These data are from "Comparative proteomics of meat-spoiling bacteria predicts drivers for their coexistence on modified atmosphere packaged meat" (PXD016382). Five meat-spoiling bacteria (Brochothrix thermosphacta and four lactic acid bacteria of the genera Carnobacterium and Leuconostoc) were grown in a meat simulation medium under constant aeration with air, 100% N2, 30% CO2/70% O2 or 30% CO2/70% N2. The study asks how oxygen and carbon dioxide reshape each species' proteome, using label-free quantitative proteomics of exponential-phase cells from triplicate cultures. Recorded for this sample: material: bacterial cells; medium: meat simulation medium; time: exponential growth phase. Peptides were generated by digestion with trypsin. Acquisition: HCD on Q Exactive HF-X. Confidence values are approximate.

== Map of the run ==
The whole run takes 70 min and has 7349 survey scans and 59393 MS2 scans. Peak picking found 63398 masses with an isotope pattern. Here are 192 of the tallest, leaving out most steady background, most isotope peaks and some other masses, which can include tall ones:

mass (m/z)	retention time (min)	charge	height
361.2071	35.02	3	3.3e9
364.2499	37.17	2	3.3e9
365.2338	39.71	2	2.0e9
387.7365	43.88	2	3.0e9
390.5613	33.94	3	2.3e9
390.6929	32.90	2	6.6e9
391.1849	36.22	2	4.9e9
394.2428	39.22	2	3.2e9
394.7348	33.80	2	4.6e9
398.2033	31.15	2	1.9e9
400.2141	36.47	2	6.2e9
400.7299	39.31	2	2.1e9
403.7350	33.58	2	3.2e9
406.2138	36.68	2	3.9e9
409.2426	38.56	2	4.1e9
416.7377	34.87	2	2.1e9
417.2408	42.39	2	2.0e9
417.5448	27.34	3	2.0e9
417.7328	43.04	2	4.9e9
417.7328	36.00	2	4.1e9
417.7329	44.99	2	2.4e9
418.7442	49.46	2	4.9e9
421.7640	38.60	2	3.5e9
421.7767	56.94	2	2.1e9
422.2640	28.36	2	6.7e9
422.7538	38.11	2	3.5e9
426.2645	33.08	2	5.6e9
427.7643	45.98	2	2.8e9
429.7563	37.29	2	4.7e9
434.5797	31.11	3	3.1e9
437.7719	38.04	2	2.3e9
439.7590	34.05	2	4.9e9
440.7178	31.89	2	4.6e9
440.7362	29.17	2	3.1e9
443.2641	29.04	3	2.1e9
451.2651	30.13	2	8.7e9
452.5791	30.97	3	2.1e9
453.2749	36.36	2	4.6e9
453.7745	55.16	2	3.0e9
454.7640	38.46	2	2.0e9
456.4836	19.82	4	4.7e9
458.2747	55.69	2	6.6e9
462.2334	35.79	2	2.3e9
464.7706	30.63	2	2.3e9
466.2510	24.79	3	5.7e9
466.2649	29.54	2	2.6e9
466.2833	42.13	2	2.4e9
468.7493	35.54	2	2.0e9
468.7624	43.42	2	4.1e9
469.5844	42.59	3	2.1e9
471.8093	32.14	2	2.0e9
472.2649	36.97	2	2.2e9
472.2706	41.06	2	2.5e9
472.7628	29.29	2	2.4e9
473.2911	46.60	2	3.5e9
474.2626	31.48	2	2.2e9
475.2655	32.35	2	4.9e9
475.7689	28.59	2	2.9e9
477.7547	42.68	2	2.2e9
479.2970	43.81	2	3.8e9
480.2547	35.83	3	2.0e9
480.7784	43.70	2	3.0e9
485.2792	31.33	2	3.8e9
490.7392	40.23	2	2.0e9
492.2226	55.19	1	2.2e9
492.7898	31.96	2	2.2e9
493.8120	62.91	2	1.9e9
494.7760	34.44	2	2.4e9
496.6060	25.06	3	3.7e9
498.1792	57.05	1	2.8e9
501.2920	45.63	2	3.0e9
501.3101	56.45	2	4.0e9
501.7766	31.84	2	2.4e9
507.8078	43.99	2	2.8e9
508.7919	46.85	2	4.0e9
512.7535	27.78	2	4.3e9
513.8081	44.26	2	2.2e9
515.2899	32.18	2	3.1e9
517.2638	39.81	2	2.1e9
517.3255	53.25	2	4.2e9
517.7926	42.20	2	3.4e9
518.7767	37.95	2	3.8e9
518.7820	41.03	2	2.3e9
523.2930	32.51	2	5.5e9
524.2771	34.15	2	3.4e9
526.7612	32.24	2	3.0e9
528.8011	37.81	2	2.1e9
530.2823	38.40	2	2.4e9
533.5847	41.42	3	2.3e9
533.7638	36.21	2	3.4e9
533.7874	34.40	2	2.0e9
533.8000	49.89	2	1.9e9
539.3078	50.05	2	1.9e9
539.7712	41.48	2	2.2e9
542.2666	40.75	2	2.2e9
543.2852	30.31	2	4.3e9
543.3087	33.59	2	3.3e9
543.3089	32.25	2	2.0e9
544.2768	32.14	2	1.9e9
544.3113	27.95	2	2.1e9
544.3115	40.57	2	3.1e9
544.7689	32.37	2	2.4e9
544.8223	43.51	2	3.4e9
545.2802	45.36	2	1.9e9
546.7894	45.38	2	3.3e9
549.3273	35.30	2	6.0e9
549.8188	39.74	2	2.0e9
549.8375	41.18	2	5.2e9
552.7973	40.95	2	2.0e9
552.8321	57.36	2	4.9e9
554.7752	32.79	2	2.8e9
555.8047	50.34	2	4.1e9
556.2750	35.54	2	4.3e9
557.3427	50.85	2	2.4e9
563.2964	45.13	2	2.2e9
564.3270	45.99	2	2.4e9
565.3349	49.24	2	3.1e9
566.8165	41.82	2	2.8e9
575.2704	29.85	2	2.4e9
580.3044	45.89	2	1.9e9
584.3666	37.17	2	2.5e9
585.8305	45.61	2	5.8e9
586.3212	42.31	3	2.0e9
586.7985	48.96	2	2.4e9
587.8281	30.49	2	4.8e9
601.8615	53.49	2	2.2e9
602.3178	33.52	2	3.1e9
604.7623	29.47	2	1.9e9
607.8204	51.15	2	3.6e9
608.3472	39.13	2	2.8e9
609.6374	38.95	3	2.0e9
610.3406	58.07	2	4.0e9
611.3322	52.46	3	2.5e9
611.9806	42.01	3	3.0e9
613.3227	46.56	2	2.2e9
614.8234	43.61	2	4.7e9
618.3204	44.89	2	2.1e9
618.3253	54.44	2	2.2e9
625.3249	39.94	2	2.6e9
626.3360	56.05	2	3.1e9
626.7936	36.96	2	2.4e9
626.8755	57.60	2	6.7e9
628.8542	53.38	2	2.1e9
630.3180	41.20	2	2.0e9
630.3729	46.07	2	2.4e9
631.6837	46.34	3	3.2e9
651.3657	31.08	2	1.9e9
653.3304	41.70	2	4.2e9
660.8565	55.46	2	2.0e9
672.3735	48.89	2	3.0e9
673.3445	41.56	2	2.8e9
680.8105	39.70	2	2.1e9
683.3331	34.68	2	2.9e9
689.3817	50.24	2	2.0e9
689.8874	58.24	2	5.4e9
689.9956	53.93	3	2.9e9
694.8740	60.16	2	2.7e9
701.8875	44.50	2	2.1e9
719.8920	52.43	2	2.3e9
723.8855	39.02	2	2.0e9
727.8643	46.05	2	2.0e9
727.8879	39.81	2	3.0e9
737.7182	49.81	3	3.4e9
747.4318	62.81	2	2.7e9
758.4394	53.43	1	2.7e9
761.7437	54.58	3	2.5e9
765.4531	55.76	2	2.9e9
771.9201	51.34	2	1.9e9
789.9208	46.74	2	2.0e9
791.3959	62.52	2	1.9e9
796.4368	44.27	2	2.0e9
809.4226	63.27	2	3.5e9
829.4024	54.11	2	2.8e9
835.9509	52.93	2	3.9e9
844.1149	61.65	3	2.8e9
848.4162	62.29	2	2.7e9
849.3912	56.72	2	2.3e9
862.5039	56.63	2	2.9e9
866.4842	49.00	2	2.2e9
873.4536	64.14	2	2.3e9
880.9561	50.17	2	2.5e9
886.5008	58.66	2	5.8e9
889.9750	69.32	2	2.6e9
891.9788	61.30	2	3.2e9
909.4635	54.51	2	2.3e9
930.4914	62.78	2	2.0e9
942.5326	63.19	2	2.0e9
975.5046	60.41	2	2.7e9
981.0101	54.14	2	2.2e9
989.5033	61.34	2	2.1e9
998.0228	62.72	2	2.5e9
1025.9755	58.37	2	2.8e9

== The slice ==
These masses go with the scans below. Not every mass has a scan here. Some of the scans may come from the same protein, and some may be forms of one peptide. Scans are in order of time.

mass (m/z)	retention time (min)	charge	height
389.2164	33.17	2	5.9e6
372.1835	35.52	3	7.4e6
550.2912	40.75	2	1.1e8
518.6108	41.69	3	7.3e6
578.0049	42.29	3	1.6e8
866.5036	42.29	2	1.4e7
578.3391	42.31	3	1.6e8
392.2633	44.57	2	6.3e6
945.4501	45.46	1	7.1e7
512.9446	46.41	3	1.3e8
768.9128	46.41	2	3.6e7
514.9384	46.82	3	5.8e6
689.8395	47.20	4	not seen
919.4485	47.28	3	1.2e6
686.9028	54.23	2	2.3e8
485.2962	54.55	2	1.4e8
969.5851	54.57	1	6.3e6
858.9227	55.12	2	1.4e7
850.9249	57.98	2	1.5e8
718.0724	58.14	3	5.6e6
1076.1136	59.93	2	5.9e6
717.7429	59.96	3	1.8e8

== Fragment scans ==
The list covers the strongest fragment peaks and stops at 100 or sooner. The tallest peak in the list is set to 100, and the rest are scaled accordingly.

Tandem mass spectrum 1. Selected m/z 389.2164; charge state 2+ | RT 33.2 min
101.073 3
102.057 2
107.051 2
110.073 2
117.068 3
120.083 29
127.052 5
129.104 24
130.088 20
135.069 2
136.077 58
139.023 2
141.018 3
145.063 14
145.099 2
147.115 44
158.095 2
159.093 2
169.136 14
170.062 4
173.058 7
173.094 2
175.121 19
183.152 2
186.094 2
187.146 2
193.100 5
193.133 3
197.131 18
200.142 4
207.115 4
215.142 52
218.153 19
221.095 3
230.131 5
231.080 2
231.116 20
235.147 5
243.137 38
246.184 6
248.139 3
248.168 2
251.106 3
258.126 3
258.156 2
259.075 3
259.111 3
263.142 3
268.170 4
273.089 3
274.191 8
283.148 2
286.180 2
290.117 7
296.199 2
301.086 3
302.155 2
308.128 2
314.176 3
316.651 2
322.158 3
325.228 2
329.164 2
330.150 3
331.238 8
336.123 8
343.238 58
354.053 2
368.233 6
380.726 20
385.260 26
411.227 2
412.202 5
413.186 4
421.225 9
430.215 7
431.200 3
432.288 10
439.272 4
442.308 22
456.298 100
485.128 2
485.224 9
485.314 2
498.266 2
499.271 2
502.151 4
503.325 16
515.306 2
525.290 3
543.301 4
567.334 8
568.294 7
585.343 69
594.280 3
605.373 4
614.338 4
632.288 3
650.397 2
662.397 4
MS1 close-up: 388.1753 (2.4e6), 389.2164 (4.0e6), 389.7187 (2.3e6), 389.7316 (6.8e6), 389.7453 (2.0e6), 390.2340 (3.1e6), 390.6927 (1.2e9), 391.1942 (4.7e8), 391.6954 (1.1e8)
Interpreted peaks: 129.104 y1-H2O, 130.088 y1-NH3, 136.077 Y immonium, 145.063 a2, 147.115 y1, 173.058 b2, 246.184 y2, 296.199 int VPV, 308.128 a3, 325.228 y3-H2O, 336.123 b3, 343.238 y3, 442.308 y4, 605.373 y5, 662.397 y6
Best hit: N[Deamidated]GYVPVK
Reliability: 99%

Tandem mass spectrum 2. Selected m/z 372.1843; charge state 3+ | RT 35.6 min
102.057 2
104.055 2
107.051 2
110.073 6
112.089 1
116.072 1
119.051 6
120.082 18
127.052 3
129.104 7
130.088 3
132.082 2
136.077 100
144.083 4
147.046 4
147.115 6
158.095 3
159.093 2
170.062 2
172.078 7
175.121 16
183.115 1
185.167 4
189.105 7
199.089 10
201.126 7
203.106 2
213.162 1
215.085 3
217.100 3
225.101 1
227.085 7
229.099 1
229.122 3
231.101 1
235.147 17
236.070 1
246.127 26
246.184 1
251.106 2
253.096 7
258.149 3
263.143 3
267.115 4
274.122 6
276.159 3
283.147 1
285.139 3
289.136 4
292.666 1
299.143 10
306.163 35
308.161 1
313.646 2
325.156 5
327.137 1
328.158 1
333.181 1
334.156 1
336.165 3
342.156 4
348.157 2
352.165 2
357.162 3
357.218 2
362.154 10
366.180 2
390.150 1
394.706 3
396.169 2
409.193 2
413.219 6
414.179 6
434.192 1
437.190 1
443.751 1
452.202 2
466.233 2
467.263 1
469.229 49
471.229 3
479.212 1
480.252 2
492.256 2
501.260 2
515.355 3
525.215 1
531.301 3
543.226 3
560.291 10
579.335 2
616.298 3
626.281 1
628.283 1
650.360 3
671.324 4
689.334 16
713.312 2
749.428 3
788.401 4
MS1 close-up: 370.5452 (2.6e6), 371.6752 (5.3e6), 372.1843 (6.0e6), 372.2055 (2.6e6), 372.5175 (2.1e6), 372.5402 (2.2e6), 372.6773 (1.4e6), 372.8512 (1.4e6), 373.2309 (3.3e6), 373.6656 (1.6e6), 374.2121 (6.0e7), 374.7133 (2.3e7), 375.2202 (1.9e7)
Interpreted peaks: 102.057 E immonium, 110.073 H immonium, 120.082 F immonium, 129.104 y1-H2O, 130.088 y1-NH3, 136.077 Y immonium, 147.115 y1, 258.149 y2-H2O, 276.159 y2, 299.143 a2, 327.137 b2, 336.165 y5-H2O²⁺, 366.180 precursor-H2O³⁺, 394.706 y6²⁺, 396.169 int EFH-H2O, 413.219 y3, 414.179 int EFH, 543.226 int EFHE, 560.291 y4, 671.324 y5-H2O, 689.334 y5, 788.401 y6
Best hit: YYVEFHEK
Reliability: 99%

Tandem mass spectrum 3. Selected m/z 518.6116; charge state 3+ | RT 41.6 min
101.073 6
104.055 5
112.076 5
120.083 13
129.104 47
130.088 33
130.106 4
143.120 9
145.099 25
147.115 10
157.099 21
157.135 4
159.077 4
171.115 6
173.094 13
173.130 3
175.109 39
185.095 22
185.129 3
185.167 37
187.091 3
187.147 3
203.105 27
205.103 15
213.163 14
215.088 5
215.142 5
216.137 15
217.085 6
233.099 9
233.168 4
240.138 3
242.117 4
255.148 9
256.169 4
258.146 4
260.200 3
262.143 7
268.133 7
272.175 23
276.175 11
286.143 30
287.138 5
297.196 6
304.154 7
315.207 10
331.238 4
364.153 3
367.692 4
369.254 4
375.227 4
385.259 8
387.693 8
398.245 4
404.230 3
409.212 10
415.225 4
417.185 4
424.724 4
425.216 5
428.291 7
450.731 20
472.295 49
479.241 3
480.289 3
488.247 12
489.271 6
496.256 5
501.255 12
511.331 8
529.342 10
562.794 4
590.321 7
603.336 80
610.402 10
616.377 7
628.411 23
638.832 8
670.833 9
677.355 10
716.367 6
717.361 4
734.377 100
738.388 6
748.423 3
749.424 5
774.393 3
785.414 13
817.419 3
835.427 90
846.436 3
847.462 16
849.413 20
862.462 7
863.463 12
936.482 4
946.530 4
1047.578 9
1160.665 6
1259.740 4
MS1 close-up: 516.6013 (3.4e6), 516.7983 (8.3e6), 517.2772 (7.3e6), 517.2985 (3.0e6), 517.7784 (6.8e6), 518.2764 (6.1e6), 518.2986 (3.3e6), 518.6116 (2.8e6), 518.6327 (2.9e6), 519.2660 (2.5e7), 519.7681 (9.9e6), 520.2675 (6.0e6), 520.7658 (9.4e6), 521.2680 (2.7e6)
Interpreted peaks: 104.055 M immonium, 120.083 F immonium, 129.104 y1-H2O, 130.088 y1-NH3, 130.106 y1-H2O isotope, 147.115 y1, 185.167 a2, 213.163 b2, 562.794 y9²⁺, 638.832 y11-CH4SO²⁺, 670.833 y11²⁺, 785.414 y7-CH4SO, 849.413 y7
Best hit: VLTDFKPEEISM[Oxidation]K as its M+1 isotope
Reliability: 40%

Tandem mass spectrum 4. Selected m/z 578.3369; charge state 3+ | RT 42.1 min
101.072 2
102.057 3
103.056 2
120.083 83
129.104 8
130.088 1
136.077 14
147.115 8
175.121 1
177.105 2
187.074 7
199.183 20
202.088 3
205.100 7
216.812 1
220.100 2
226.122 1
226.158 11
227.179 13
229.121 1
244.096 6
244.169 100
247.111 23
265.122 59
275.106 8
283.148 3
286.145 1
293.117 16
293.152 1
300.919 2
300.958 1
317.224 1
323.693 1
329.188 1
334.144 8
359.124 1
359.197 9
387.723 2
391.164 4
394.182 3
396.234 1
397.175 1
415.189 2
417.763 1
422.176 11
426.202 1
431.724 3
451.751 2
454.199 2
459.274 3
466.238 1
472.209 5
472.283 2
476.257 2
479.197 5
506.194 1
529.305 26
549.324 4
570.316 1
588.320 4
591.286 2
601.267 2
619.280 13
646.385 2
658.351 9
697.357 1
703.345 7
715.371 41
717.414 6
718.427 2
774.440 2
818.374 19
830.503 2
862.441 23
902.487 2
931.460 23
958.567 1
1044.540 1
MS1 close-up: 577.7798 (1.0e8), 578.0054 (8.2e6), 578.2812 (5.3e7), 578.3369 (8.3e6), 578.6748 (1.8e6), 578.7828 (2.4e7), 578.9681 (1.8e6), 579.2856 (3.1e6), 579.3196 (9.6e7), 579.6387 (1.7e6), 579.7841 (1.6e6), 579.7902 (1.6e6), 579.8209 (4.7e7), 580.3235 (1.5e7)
Interpreted peaks: 101.072 Q immonium, 129.104 y1-H2O, 130.088 y1-NH3, 147.115 y1, 317.224 y3, 323.693 b6²⁺, 387.723 b7²⁺, 451.751 b8²⁺, 549.324 b5, 646.385 y6, 717.414 y7, 774.440 b7, 830.503 y8, 902.487 b8, 958.567 y9
Best hit: VLHQAPQQIATDIVAK as its M+1 isotope
Reliability: 90%

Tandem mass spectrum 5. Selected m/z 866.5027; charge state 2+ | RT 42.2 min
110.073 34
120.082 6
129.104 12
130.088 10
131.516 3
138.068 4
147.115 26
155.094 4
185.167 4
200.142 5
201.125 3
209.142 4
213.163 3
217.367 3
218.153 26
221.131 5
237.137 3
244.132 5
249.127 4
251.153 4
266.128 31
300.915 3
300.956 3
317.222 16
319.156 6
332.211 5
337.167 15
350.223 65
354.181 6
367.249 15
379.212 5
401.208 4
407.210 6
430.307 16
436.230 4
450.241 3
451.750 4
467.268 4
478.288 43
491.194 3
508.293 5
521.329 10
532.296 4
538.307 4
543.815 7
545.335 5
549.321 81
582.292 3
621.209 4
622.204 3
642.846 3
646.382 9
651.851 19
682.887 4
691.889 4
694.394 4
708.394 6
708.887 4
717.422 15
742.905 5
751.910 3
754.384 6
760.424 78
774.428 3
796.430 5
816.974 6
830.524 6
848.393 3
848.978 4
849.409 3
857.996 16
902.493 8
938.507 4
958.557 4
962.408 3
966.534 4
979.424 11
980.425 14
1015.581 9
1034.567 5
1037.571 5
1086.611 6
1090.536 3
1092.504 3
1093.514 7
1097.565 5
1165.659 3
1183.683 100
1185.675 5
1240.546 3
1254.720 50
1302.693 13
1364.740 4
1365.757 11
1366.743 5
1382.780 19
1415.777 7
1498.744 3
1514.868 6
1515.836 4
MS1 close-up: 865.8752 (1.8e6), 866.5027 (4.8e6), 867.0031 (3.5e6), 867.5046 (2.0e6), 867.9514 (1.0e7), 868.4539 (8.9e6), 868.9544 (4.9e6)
Interpreted peaks: 110.073 H immonium, 129.104 y1-H2O, 130.088 y1-NH3, 147.115 y1, 185.167 a2, 200.142 y2-H2O, 201.125 y2-NH3, 213.163 b2, 218.153 y2, 251.153 int LH, 266.128 int HQ, 317.222 y3, 332.211 b3-H2O, 337.167 int HQA, 350.223 b3, 354.181 int PQQ, 379.212 int LHQ, 401.208 int IATD, 430.307 y4, 451.750 b8²⁺, 467.268 int PQQI, 508.293 b9²⁺, 521.329 a5, 532.296 b5-NH3, 538.307 int PQQIA, 543.815 b10²⁺, 545.335 y5, 549.321 b5, 642.846 b12-H2O²⁺, 646.382 y6, 651.851 b12²⁺, 682.887 y13-H2O²⁺, 691.889 y13²⁺, 708.394 b13²⁺, 717.422 y7, 751.910 y14-NH3²⁺, 760.424 y14²⁺, 774.428 b7, 816.974 y15²⁺, 857.996 precursor-NH3²⁺, 902.493 b8, 1015.581 b9, 1086.611 b10, 1183.683 y11, 1254.720 y12, 1302.693 b12, 1365.757 y13-NH3, 1382.780 y13, 1415.777 b13
Best hit: VLHQAPQQIATDIVAK
Reliability: 99%

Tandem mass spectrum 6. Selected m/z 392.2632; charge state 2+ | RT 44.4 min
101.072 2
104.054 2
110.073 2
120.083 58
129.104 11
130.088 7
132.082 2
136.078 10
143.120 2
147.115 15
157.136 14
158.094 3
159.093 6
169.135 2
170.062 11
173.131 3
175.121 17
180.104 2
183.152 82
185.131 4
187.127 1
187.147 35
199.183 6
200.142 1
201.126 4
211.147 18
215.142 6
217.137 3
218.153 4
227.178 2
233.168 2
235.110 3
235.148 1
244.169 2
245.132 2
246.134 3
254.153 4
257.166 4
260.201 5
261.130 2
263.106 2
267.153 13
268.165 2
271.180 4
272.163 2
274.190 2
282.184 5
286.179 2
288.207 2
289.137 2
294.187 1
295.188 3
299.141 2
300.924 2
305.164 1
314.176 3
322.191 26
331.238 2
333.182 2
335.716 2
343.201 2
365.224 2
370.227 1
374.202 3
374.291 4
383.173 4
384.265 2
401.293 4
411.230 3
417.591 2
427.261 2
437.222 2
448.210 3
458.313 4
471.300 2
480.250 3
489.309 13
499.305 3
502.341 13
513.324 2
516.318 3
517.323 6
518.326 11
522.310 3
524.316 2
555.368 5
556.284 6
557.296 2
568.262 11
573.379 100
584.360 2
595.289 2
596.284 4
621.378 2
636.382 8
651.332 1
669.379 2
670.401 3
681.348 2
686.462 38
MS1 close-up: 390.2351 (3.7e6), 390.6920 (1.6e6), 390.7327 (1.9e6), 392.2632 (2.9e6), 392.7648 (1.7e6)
Interpreted peaks: 157.136 int IA-CO, 158.094 y1-NH3, 175.121 y1, 183.152 a2, 185.131 int IA, 187.147 int TL-CO, 199.183 int LL-CO, 211.147 b2, 215.142 int TL, 227.178 int LL, 271.180 y2-NH3, 282.184 b3, 286.179 int IAT, 288.207 y2, 365.224 b4-H2O, 384.265 y3-NH3, 401.293 y3, 502.341 y4, 555.368 y5-H2O, 573.379 y5, 686.462 y6
Best hit: PIATLLR
Reliability: 99%

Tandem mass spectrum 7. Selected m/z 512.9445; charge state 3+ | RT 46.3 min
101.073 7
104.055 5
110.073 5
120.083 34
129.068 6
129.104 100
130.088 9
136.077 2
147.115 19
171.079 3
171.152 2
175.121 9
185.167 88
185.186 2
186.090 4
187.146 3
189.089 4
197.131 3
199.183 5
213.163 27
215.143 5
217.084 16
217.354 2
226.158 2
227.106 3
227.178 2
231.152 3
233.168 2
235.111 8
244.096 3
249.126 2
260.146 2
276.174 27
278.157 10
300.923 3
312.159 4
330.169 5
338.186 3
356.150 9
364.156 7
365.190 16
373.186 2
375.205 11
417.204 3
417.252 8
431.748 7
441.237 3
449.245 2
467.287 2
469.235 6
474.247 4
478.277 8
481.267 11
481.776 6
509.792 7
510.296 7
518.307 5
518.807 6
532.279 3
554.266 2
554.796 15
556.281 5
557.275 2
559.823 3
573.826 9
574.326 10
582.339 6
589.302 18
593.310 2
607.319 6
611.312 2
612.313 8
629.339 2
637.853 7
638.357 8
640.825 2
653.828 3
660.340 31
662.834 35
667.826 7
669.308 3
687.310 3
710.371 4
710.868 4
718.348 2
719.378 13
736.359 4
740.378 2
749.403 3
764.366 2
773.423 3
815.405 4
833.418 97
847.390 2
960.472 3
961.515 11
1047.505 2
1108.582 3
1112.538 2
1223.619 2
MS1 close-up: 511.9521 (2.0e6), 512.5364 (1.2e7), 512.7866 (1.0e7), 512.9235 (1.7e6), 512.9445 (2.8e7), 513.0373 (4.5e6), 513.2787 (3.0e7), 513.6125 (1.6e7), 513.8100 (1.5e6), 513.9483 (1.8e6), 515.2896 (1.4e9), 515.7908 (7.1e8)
Interpreted peaks: 104.055 M immonium, 120.083 F immonium, 129.104 y1-H2O, 130.088 y1-NH3, 147.115 y1, 185.167 a2, 187.146 int LT-CO, 189.089 int TD-CO, 197.131 int LT-H2O, 213.163 b2, 215.143 int LT, 217.084 int TD, 227.106 int PE, 260.146 y2-H2O, 276.174 int FK, 278.157 y2, 312.159 int LTD-H2O, 330.169 int LTD, 356.150 int PEE, 364.156 int TDF, 365.190 y3, 469.235 int PEEI, 478.277 y4, 554.796 y9²⁺, 607.319 y5, 612.313 y10²⁺, 653.828 y11-H2O²⁺, 662.834 y11²⁺, 687.310 int PEEISM, 710.371 y12-H2O²⁺, 710.868 y12-NH3²⁺, 718.348 y6-H2O, 719.378 y12²⁺, 736.359 y6, 815.405 y7-H2O, 833.418 y7, 961.515 y8, 1108.582 y9, 1223.619 y10
Best hit: VLTDFKPEEISMK
Reliability: 99%
Probable co-eluting peptide: KPDLSAHLVGQQIAGDLER/4 at m/z 512.54, with 175.121 y1, 226.158 b2, 417.252 y3, 532.279 y4, 589.302 y5, 660.340 y6, 749.403 b7, 773.423 y7

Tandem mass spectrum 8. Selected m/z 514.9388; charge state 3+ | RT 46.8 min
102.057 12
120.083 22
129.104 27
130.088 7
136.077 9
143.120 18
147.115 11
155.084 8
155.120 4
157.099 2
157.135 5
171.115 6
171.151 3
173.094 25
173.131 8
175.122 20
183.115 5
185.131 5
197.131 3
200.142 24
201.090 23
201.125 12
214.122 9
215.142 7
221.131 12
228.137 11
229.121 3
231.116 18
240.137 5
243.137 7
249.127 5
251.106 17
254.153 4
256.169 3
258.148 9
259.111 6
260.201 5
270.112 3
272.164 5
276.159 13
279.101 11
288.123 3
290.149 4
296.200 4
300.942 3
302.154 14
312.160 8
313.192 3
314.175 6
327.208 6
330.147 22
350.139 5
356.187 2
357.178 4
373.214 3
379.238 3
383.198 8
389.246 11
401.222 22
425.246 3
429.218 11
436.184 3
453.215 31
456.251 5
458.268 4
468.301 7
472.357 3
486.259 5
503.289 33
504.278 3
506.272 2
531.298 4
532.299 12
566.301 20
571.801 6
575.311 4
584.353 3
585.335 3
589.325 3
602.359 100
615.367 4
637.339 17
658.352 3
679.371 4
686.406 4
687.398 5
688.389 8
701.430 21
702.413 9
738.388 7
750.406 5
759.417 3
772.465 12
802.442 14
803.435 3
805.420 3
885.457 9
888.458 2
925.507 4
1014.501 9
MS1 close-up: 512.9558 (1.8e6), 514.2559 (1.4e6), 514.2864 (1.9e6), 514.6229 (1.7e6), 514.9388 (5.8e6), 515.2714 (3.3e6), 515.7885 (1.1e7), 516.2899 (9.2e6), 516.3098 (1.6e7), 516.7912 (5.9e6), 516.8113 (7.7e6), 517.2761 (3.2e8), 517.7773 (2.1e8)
Interpreted peaks: 102.057 E immonium, 120.083 F immonium, 136.077 Y immonium, 173.094 a2, 175.122 y1, 201.090 b2, 270.112 b3-H2O, 288.123 b3, 290.149 y2, 383.198 b4-H2O, 436.184 y3-NH3, 453.215 y3, 458.268 int ESLK, 566.301 y4, 571.801 y9²⁺, 637.339 y5, 658.352 b6, 738.388 y6, 805.420 b7, 885.457 y7, 888.458 b8-H2O, 1014.501 y8
Best hit: AESLKEFTAIYDR
Reliability: 99%

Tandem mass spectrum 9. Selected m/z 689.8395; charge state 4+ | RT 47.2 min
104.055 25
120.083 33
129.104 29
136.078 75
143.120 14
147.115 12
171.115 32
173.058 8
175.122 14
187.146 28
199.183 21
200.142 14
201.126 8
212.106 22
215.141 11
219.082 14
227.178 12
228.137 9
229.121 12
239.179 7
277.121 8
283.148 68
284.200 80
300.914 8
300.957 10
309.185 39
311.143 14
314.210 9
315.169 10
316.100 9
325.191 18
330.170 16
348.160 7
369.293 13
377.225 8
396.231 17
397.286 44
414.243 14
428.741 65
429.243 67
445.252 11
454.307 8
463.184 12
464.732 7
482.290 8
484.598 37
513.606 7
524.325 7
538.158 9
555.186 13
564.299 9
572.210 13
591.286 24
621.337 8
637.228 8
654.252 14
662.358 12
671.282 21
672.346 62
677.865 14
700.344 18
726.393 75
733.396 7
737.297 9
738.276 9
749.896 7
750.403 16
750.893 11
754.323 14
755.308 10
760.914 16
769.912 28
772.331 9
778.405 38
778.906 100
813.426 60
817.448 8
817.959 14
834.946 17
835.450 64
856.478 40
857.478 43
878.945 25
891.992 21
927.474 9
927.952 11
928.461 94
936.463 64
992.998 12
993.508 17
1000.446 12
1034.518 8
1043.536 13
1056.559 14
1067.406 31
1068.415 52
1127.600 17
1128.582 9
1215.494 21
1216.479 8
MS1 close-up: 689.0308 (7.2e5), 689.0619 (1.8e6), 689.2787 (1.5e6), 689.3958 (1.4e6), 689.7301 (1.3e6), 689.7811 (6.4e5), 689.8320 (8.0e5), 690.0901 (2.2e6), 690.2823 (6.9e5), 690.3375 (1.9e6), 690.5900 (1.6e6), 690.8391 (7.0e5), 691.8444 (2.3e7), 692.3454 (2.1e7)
Interpreted peaks: 104.055 M immonium, 173.058 b2, 175.122 y1, 314.210 int VTI, 315.169 int NVT, 325.191 int PNI, 330.170 int TID, 396.231 int PNIA, 429.243 int VTID, 464.732 y8²⁺, 482.290 y4, 484.598 y13³⁺, 513.606 y14³⁺, 524.325 int PNIAK, 555.186 b6-NH3, 564.299 y10²⁺, 572.210 b6, 654.252 b7-NH3, 671.282 b7, 677.865 y12²⁺, 726.393 y13²⁺, 754.323 b8-H2O, 755.308 b8-NH3, 760.914 y14-H2O²⁺, 769.912 y14²⁺, 772.331 b8, 813.426 y15²⁺, 878.945 y16²⁺, 927.952 y17-NH3²⁺, 928.461 y8, 936.463 y17²⁺, 992.998 y18²⁺, 993.508 y18²⁺ isotope, 1000.446 b10, 1034.518 y19-H2O²⁺, 1043.536 y19²⁺, 1056.559 y9, 1127.600 y10
Best hit: DGNGNNVTIDMSSPNIAKPMSMGHLR
Reliability: 99%

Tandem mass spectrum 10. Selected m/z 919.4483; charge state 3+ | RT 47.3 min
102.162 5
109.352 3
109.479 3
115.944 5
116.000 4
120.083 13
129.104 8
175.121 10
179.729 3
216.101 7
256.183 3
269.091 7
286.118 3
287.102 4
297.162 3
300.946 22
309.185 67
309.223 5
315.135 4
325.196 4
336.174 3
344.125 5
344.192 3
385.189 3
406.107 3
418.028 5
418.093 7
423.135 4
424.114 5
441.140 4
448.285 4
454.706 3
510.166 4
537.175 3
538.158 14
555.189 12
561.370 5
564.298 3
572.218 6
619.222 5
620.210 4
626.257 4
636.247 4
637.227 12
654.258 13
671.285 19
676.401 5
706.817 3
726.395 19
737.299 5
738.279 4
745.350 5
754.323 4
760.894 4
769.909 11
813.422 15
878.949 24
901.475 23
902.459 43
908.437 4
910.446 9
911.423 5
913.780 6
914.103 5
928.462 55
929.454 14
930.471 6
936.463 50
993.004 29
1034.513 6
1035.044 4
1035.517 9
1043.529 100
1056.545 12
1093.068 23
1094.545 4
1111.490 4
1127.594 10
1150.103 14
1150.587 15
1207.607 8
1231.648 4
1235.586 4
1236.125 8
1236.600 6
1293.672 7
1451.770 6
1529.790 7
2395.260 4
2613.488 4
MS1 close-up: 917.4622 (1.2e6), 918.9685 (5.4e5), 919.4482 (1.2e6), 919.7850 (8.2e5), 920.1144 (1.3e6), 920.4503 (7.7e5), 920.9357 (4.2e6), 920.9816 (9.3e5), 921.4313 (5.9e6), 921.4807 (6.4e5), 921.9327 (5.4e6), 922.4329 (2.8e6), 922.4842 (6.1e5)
The same neutral mass as scan 9, in a different charge state and at about the same time. The peaks in common include scan 9's y10²⁺, y13²⁺, y14²⁺, y15²⁺, y16²⁺, y17²⁺, y18²⁺ and y19²⁺.
Interpreted peaks: 175.121 y1, 269.091 b3-H2O, 286.118 int NGN, 287.102 b3, 344.125 b4, 385.189 int GNNV, 441.140 b5-NH3, 555.189 b6-NH3, 564.298 y10²⁺, 572.218 b6, 654.258 b7-NH3, 671.285 b7, 726.395 y13²⁺, 754.323 b8-H2O, 769.909 y14²⁺, 813.422 y15²⁺, 878.949 y16²⁺, 910.446 y8-H2O, 911.423 y8-NH3, 913.780 precursor-NH3³⁺, 928.462 y8, 936.463 y17²⁺, 993.004 y18²⁺, 1034.513 y19-H2O²⁺, 1043.529 y19²⁺, 1056.545 y9, 1093.068 y20²⁺, 1127.594 y10, 1451.770 y13
Best hit: DGNGNNVTIDMSSPNIAKPMSMGHLR
Reliability: 99%

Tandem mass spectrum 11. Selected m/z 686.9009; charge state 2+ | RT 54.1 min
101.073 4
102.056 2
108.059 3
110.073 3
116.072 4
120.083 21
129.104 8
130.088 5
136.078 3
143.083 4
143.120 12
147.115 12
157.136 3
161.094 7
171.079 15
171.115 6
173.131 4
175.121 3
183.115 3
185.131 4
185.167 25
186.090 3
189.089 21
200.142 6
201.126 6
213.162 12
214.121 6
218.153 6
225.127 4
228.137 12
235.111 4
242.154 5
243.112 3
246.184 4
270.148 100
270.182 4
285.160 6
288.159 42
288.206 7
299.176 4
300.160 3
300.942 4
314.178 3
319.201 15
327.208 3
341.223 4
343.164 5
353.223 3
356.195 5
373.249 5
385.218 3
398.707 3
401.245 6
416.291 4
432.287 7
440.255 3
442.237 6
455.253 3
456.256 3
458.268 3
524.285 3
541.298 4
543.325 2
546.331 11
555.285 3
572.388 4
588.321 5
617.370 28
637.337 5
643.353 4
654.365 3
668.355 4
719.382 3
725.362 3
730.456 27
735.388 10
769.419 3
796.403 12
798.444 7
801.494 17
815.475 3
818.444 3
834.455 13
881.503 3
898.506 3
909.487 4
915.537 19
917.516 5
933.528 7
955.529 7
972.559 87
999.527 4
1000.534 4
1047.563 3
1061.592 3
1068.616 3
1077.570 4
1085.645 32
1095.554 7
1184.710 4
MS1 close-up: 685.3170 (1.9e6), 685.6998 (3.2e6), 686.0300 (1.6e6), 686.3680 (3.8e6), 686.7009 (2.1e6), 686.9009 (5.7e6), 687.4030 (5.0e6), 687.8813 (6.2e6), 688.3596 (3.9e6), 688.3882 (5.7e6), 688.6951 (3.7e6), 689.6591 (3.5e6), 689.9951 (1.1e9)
Interpreted peaks: 129.104 y1-H2O, 130.088 y1-NH3, 143.120 int IG-CO, 147.115 y1, 157.136 int AL-CO, 161.094 a2, 171.079 b2-H2O, 171.115 int IG, 185.131 int AL, 185.167 int VI-CO, 186.090 int NA, 189.089 b2, 200.142 y2-H2O, 201.126 y2-NH3, 213.162 int VI, 218.153 y2, 228.137 int NI, 243.112 int GNA, 270.148 b3-H2O, 270.182 int VIG, 285.160 int IGN, 288.159 b3, 299.176 int NAL, 319.201 y3, 356.195 int IGNA, 373.249 a4, 401.245 b4, 432.287 y4, 440.255 b5-H2O, 458.268 b5, 543.325 y11²⁺, 546.331 y5, 555.285 b6-NH3, 617.370 y6, 643.353 b7, 730.456 y7, 801.494 y8, 898.506 y9-NH3, 915.537 y9, 955.529 y10-NH3, 972.559 y10, 1068.616 y11-NH3, 1085.645 y11, 1184.710 y12
Best hit: STVIGNALANITAK
Reliability: 99%

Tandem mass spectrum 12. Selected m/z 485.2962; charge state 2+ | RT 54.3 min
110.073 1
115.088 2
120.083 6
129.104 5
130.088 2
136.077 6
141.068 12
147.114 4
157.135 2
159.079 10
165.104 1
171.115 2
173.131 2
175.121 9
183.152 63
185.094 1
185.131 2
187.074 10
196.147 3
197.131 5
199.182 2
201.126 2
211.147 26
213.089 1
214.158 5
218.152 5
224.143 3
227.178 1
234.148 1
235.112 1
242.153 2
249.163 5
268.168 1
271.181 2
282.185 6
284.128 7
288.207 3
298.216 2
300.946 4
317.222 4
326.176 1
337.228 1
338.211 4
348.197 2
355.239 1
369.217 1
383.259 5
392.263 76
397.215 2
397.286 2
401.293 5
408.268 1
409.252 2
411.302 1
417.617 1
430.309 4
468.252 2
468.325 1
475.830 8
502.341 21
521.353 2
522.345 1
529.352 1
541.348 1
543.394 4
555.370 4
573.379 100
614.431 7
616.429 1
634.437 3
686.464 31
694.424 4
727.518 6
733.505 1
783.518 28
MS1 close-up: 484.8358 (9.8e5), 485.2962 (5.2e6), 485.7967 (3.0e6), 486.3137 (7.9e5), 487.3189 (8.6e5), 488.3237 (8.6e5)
Relative to scan 6, the neutral mass is about 186.07 Da heavier. The peaks in common include that scan's y1, y2, y3, y4, y5 and y6. Shifted by that mass: scan 6's b2 to 397.215 (b4 here), b3 to 468.252 (b5 here).
Interpreted peaks: 157.135 int IA-CO, 159.079 a2, 175.121 y1, 183.152 int PI-CO, 185.094 int DP-CO, 185.131 int IA, 187.074 b2, 199.182 int LL-CO, 211.147 int PI, 213.089 int DP, 227.178 int LL, 271.181 y2-NH3, 282.185 int PIA, 284.128 b3, 288.207 y2, 326.176 int DPI, 369.217 a4, 383.259 y7-H2O²⁺, 392.263 y7²⁺, 397.215 b4, 401.293 y3, 468.252 b5, 502.341 y4, 555.370 y5-H2O, 573.379 y5, 686.464 y6, 783.518 y7
Best hit: ADPIATLLR
Reliability: 99%
Probable co-eluting peptide: QLLAIIVAK/2 at m/z 484.84, with 147.114 y1, 218.152 y2, 242.153 b2, 317.222 y3, 355.239 b3, 430.309 y4, 543.394 y5, 614.431 y6, 727.518 y7

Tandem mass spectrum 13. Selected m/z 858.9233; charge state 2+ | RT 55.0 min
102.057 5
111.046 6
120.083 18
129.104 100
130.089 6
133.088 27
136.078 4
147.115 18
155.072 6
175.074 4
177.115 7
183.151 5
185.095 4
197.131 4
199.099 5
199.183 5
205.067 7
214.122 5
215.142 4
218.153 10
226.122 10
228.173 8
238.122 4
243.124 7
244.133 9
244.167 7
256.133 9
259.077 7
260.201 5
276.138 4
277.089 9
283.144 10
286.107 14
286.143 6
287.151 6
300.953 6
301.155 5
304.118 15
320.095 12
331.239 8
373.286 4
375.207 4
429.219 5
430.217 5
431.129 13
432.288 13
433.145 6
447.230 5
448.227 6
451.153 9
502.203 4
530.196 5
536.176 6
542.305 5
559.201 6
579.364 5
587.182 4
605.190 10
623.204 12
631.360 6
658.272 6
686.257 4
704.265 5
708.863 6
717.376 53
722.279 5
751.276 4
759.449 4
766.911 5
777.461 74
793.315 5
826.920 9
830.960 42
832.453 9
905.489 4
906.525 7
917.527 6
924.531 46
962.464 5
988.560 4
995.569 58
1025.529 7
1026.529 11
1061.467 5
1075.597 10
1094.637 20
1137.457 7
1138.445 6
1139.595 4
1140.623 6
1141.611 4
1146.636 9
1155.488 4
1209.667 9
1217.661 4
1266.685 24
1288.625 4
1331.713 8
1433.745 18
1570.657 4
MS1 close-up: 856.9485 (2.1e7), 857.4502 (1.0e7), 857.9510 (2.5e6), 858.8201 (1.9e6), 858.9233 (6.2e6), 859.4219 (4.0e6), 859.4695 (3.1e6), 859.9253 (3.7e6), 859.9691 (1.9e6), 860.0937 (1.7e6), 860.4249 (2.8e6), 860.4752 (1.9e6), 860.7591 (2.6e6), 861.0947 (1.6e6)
Interpreted peaks: 102.057 E immonium, 120.083 F immonium, 129.104 y1-H2O, 130.089 y1-NH3, 147.115 y1, 175.074 b2, 218.153 y2, 286.107 b3-H2O, 286.143 int DVA, 304.118 b3, 320.095 int M[Oxidation]GD, 331.239 y3, 432.288 y4, 433.145 b4-H2O, 447.230 int PTFT, 451.153 b4, 579.364 y5, 605.190 b6-H2O, 623.204 b6, 658.272 b7-CH4SO, 704.265 b7-H2O, 722.279 b7, 759.449 y7-H2O, 777.461 y7, 793.315 b8, 826.920 precursor-CH4SO²⁺, 906.525 y8-H2O, 924.531 y8, 995.569 y9, 1094.637 y10, 1209.667 y11, 1266.685 y12
Best hit: SSEM[Oxidation]GDVAFPTFTLAK
Reliability: 99%
Probable co-eluting peptide: ATTINAASAGALITSMPK/2 at m/z 859.47, with 244.167 y2, 917.527 y9, 988.560 y10, 1075.597 y11, 1146.636 y12, 1331.713 y14

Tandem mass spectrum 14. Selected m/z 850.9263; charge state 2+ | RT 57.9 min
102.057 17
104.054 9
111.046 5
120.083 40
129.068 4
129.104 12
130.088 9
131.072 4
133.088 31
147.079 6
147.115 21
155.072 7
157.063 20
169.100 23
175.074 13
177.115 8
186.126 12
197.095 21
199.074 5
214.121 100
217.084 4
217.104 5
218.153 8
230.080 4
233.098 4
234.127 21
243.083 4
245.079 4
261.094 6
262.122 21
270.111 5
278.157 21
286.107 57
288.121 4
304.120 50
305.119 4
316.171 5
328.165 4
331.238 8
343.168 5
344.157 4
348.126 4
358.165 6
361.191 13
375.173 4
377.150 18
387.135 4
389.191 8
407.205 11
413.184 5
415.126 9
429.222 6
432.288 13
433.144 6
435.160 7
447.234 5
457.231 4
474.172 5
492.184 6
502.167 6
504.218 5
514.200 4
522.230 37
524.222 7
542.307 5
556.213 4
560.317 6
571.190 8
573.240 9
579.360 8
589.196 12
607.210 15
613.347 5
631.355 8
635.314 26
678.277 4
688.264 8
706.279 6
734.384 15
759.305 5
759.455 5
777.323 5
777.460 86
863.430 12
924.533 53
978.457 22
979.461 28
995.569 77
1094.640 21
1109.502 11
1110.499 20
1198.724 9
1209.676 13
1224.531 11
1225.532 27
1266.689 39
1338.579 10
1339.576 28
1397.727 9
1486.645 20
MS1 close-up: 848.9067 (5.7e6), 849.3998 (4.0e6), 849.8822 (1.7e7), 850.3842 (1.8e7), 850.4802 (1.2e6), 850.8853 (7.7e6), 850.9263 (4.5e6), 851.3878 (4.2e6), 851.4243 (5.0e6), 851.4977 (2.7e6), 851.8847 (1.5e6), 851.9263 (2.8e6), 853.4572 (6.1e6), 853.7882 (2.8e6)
Compared with scan 13, the neutral mass is about 15.99 Da lighter. Recurring here: scan 13's y4, y5, y7, y8, y9, y10, y11 and y12. Shifted by that mass: scan 13's b4 to 435.160, b6 to 607.210, b7 to 706.279, b8 to 777.323.
Interpreted peaks: 102.057 E immonium, 104.054 M immonium, 120.083 F immonium, 129.104 y1-H2O, 130.088 y1-NH3, 147.079 a2, 147.115 y1, 157.063 b2-H2O, 175.074 b2, 218.153 y2, 286.107 b3-H2O, 304.120 b3, 316.171 int AFP, 331.238 y3, 343.168 int GDVA, 348.126 int SEM, 432.288 y4, 433.144 int EMGD, 435.160 b4, 474.172 b5-H2O, 492.184 b5, 560.317 int PTFTL, 579.360 y5, 589.196 b6-H2O, 607.210 b6, 631.355 int PTFTLA, 688.264 b7-H2O, 706.279 b7, 759.305 b8-H2O, 759.455 y7-H2O, 777.323 b8, 777.460 y7, 924.533 y8, 995.569 y9, 1094.640 y10, 1209.676 y11, 1266.689 y12, 1397.727 y13
Best hit: SSEMGDVAFPTFTLAK
Reliability: 99%
Probable co-eluting peptide: VNFNDMNEVIDEMK/2 at m/z 849.39, with 214.121 b2, 278.157 y2, 361.191 b3, 522.230 y4, 635.314 y5, 734.384 y6, 863.430 y7

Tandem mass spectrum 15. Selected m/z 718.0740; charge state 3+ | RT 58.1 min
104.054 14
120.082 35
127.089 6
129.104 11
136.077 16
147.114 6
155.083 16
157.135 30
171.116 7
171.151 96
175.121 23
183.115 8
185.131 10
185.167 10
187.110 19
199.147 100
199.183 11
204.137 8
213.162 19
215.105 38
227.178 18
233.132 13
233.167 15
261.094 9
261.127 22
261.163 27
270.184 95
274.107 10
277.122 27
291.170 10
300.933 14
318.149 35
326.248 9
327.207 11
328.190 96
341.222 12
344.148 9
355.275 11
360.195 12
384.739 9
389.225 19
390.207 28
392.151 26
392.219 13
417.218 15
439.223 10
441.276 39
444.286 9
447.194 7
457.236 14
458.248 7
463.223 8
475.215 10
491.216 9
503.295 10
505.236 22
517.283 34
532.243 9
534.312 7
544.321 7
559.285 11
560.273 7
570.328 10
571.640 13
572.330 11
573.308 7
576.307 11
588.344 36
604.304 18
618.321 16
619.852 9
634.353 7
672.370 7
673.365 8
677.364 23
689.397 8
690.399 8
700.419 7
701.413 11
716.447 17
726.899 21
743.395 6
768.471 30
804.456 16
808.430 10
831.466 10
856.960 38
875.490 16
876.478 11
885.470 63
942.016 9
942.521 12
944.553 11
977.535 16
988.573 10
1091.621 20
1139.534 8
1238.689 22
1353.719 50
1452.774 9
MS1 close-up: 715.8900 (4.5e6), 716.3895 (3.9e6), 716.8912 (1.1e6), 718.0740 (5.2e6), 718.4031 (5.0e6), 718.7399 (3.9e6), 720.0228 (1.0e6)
Interpreted peaks: 120.082 F immonium, 129.104 y1-H2O, 136.077 Y immonium, 147.114 y1, 171.151 a2, 187.110 y2-NH3, 199.147 b2, 204.137 y2, 270.184 b3, 291.170 y3, 318.149 int GPY, 341.222 int VAIG, 360.195 int PYV, 392.219 y4, 417.218 int GPYV, 570.328 y6-H2O, 588.344 y6, 619.852 y11²⁺, 677.364 y12²⁺, 700.419 b7, 716.447 y7, 726.899 y13²⁺, 808.430 y14²⁺, 831.466 y8, 856.960 y15²⁺, 885.470 y16²⁺, 942.016 y17²⁺, 942.521 y17²⁺ isotope, 944.553 y9, 977.535 y18²⁺, 1091.621 y10, 1238.689 y11, 1353.719 y12
Best hit: VVAIGPYVN[Deamidated]FFLDKPVTSGK
Reliability: 99%

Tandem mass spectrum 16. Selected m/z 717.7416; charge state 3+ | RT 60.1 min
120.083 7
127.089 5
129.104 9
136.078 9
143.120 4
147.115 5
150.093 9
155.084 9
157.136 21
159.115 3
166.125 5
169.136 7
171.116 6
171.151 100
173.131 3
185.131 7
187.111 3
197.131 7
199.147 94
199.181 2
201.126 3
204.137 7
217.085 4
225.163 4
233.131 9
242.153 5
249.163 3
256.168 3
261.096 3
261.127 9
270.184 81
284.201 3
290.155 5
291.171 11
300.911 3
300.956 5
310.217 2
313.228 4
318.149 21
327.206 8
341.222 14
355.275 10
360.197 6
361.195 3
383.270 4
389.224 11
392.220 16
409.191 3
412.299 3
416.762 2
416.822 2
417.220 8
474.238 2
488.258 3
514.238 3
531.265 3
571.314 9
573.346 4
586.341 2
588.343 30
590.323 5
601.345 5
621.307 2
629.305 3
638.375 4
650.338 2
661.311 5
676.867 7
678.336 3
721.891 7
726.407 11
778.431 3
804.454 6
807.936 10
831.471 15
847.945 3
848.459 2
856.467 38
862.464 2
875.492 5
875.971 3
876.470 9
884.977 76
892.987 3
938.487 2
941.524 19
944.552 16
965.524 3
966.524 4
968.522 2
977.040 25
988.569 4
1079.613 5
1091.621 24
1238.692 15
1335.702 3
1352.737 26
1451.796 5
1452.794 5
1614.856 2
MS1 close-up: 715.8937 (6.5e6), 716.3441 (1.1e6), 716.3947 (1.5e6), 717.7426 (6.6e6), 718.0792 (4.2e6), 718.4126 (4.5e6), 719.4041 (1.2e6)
Compared with scan 15, this peptide measures about 1.00 Da lighter. Recurring here: that scan's y2, y3, y4, y6, y8, y9, y10 and y11. Moved by the same mass, divided by the ion's charge: that scan's y12 to 1352.737, y12²⁺ to 676.867, y13²⁺ to 726.407, y14²⁺ to 807.936, y15²⁺ to 856.467.
Interpreted peaks: 120.083 F immonium, 127.089 int GP-CO, 129.104 y1-H2O, 136.078 Y immonium, 143.120 int VA-CO, 147.115 y1, 155.084 int GP, 157.136 int AI-CO, 169.136 int PV-CO, 171.116 int VA, 171.151 a2, 173.131 int VT-CO, 185.131 int AI, 187.111 y2-NH3, 197.131 int PV, 199.147 b2, 201.126 int VT, 204.137 y2, 233.131 int PY-CO, 242.153 int AIG, 261.127 int PY, 270.184 b3, 284.201 int VAI, 291.171 y3, 318.149 int GPY, 341.222 int VAIG, 355.275 a4, 360.197 int PYV, 383.270 b4, 392.220 y4, 409.191 int NFF, 417.220 int GPYV, 474.238 int PYVN, 571.314 y6-NH3, 588.343 y6, 621.307 int PYVNF, 676.867 y12²⁺, 726.407 y13²⁺, 807.936 y14²⁺, 831.471 y8, 856.467 y15²⁺, 875.971 y16-H2O²⁺, 876.470 y16-NH3²⁺, 884.977 y16²⁺, 941.524 y17²⁺, 944.552 y9, 968.522 y18-NH3²⁺, 977.040 y18²⁺, 1091.621 y10, 1238.692 y11, 1335.702 y12-NH3, 1352.737 y12, 1451.796 y13, 1452.794 y13 isotope
Best hit: VVAIGPYVNFFLDKPVTSGK
Reliability: 99%

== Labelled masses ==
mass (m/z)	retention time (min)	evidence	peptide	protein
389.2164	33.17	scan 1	N[Deamidated]GYVPVK	argS
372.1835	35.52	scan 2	YYVEFHEK	argS
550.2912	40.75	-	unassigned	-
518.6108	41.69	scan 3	VLTDFKPEEISM[Oxidation]K as its M+1 isotope (only a guess)	argS, if the peptide is right
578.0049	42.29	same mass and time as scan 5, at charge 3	VLHQAPQQIATDIVAK	argS
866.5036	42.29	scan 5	VLHQAPQQIATDIVAK	argS
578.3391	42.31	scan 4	VLHQAPQQIATDIVAK as its M+1 isotope	argS
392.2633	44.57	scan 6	PIATLLR	argS
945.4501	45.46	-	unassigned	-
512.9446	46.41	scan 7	VLTDFKPEEISMK	argS
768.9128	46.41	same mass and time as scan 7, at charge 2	VLTDFKPEEISMK	argS
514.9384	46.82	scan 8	AESLKEFTAIYDR	argS
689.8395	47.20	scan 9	DGNGNNVTIDMSSPNIAKPMSMGHLR	argS
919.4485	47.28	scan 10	DGNGNNVTIDMSSPNIAKPMSMGHLR	argS
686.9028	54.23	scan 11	STVIGNALANITAK	argS
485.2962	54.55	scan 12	ADPIATLLR	argS
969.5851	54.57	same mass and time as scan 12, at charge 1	ADPIATLLR	argS
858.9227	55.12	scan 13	SSEM[Oxidation]GDVAFPTFTLAK	argS
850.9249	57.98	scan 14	SSEMGDVAFPTFTLAK	argS
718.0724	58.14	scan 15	VVAIGPYVN[Deamidated]FFLDKPVTSGK	argS
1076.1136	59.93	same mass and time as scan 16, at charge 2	VVAIGPYVNFFLDKPVTSGK	argS
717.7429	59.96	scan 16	VVAIGPYVNFFLDKPVTSGK	argS

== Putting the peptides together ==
- Scans 1, 2, 4, 5, 6, 7, 8, 9, 10, 11, 12, 13, 14, 15 and 16: 11 peptides of Arginine--tRNA ligase (argS, A0A9Q3T0F8). These scans cover residues 14-26, 32-63, 72-91, 108-154, 183-199 and 233-245 of its 563 residues. Scan 3 may belong here too.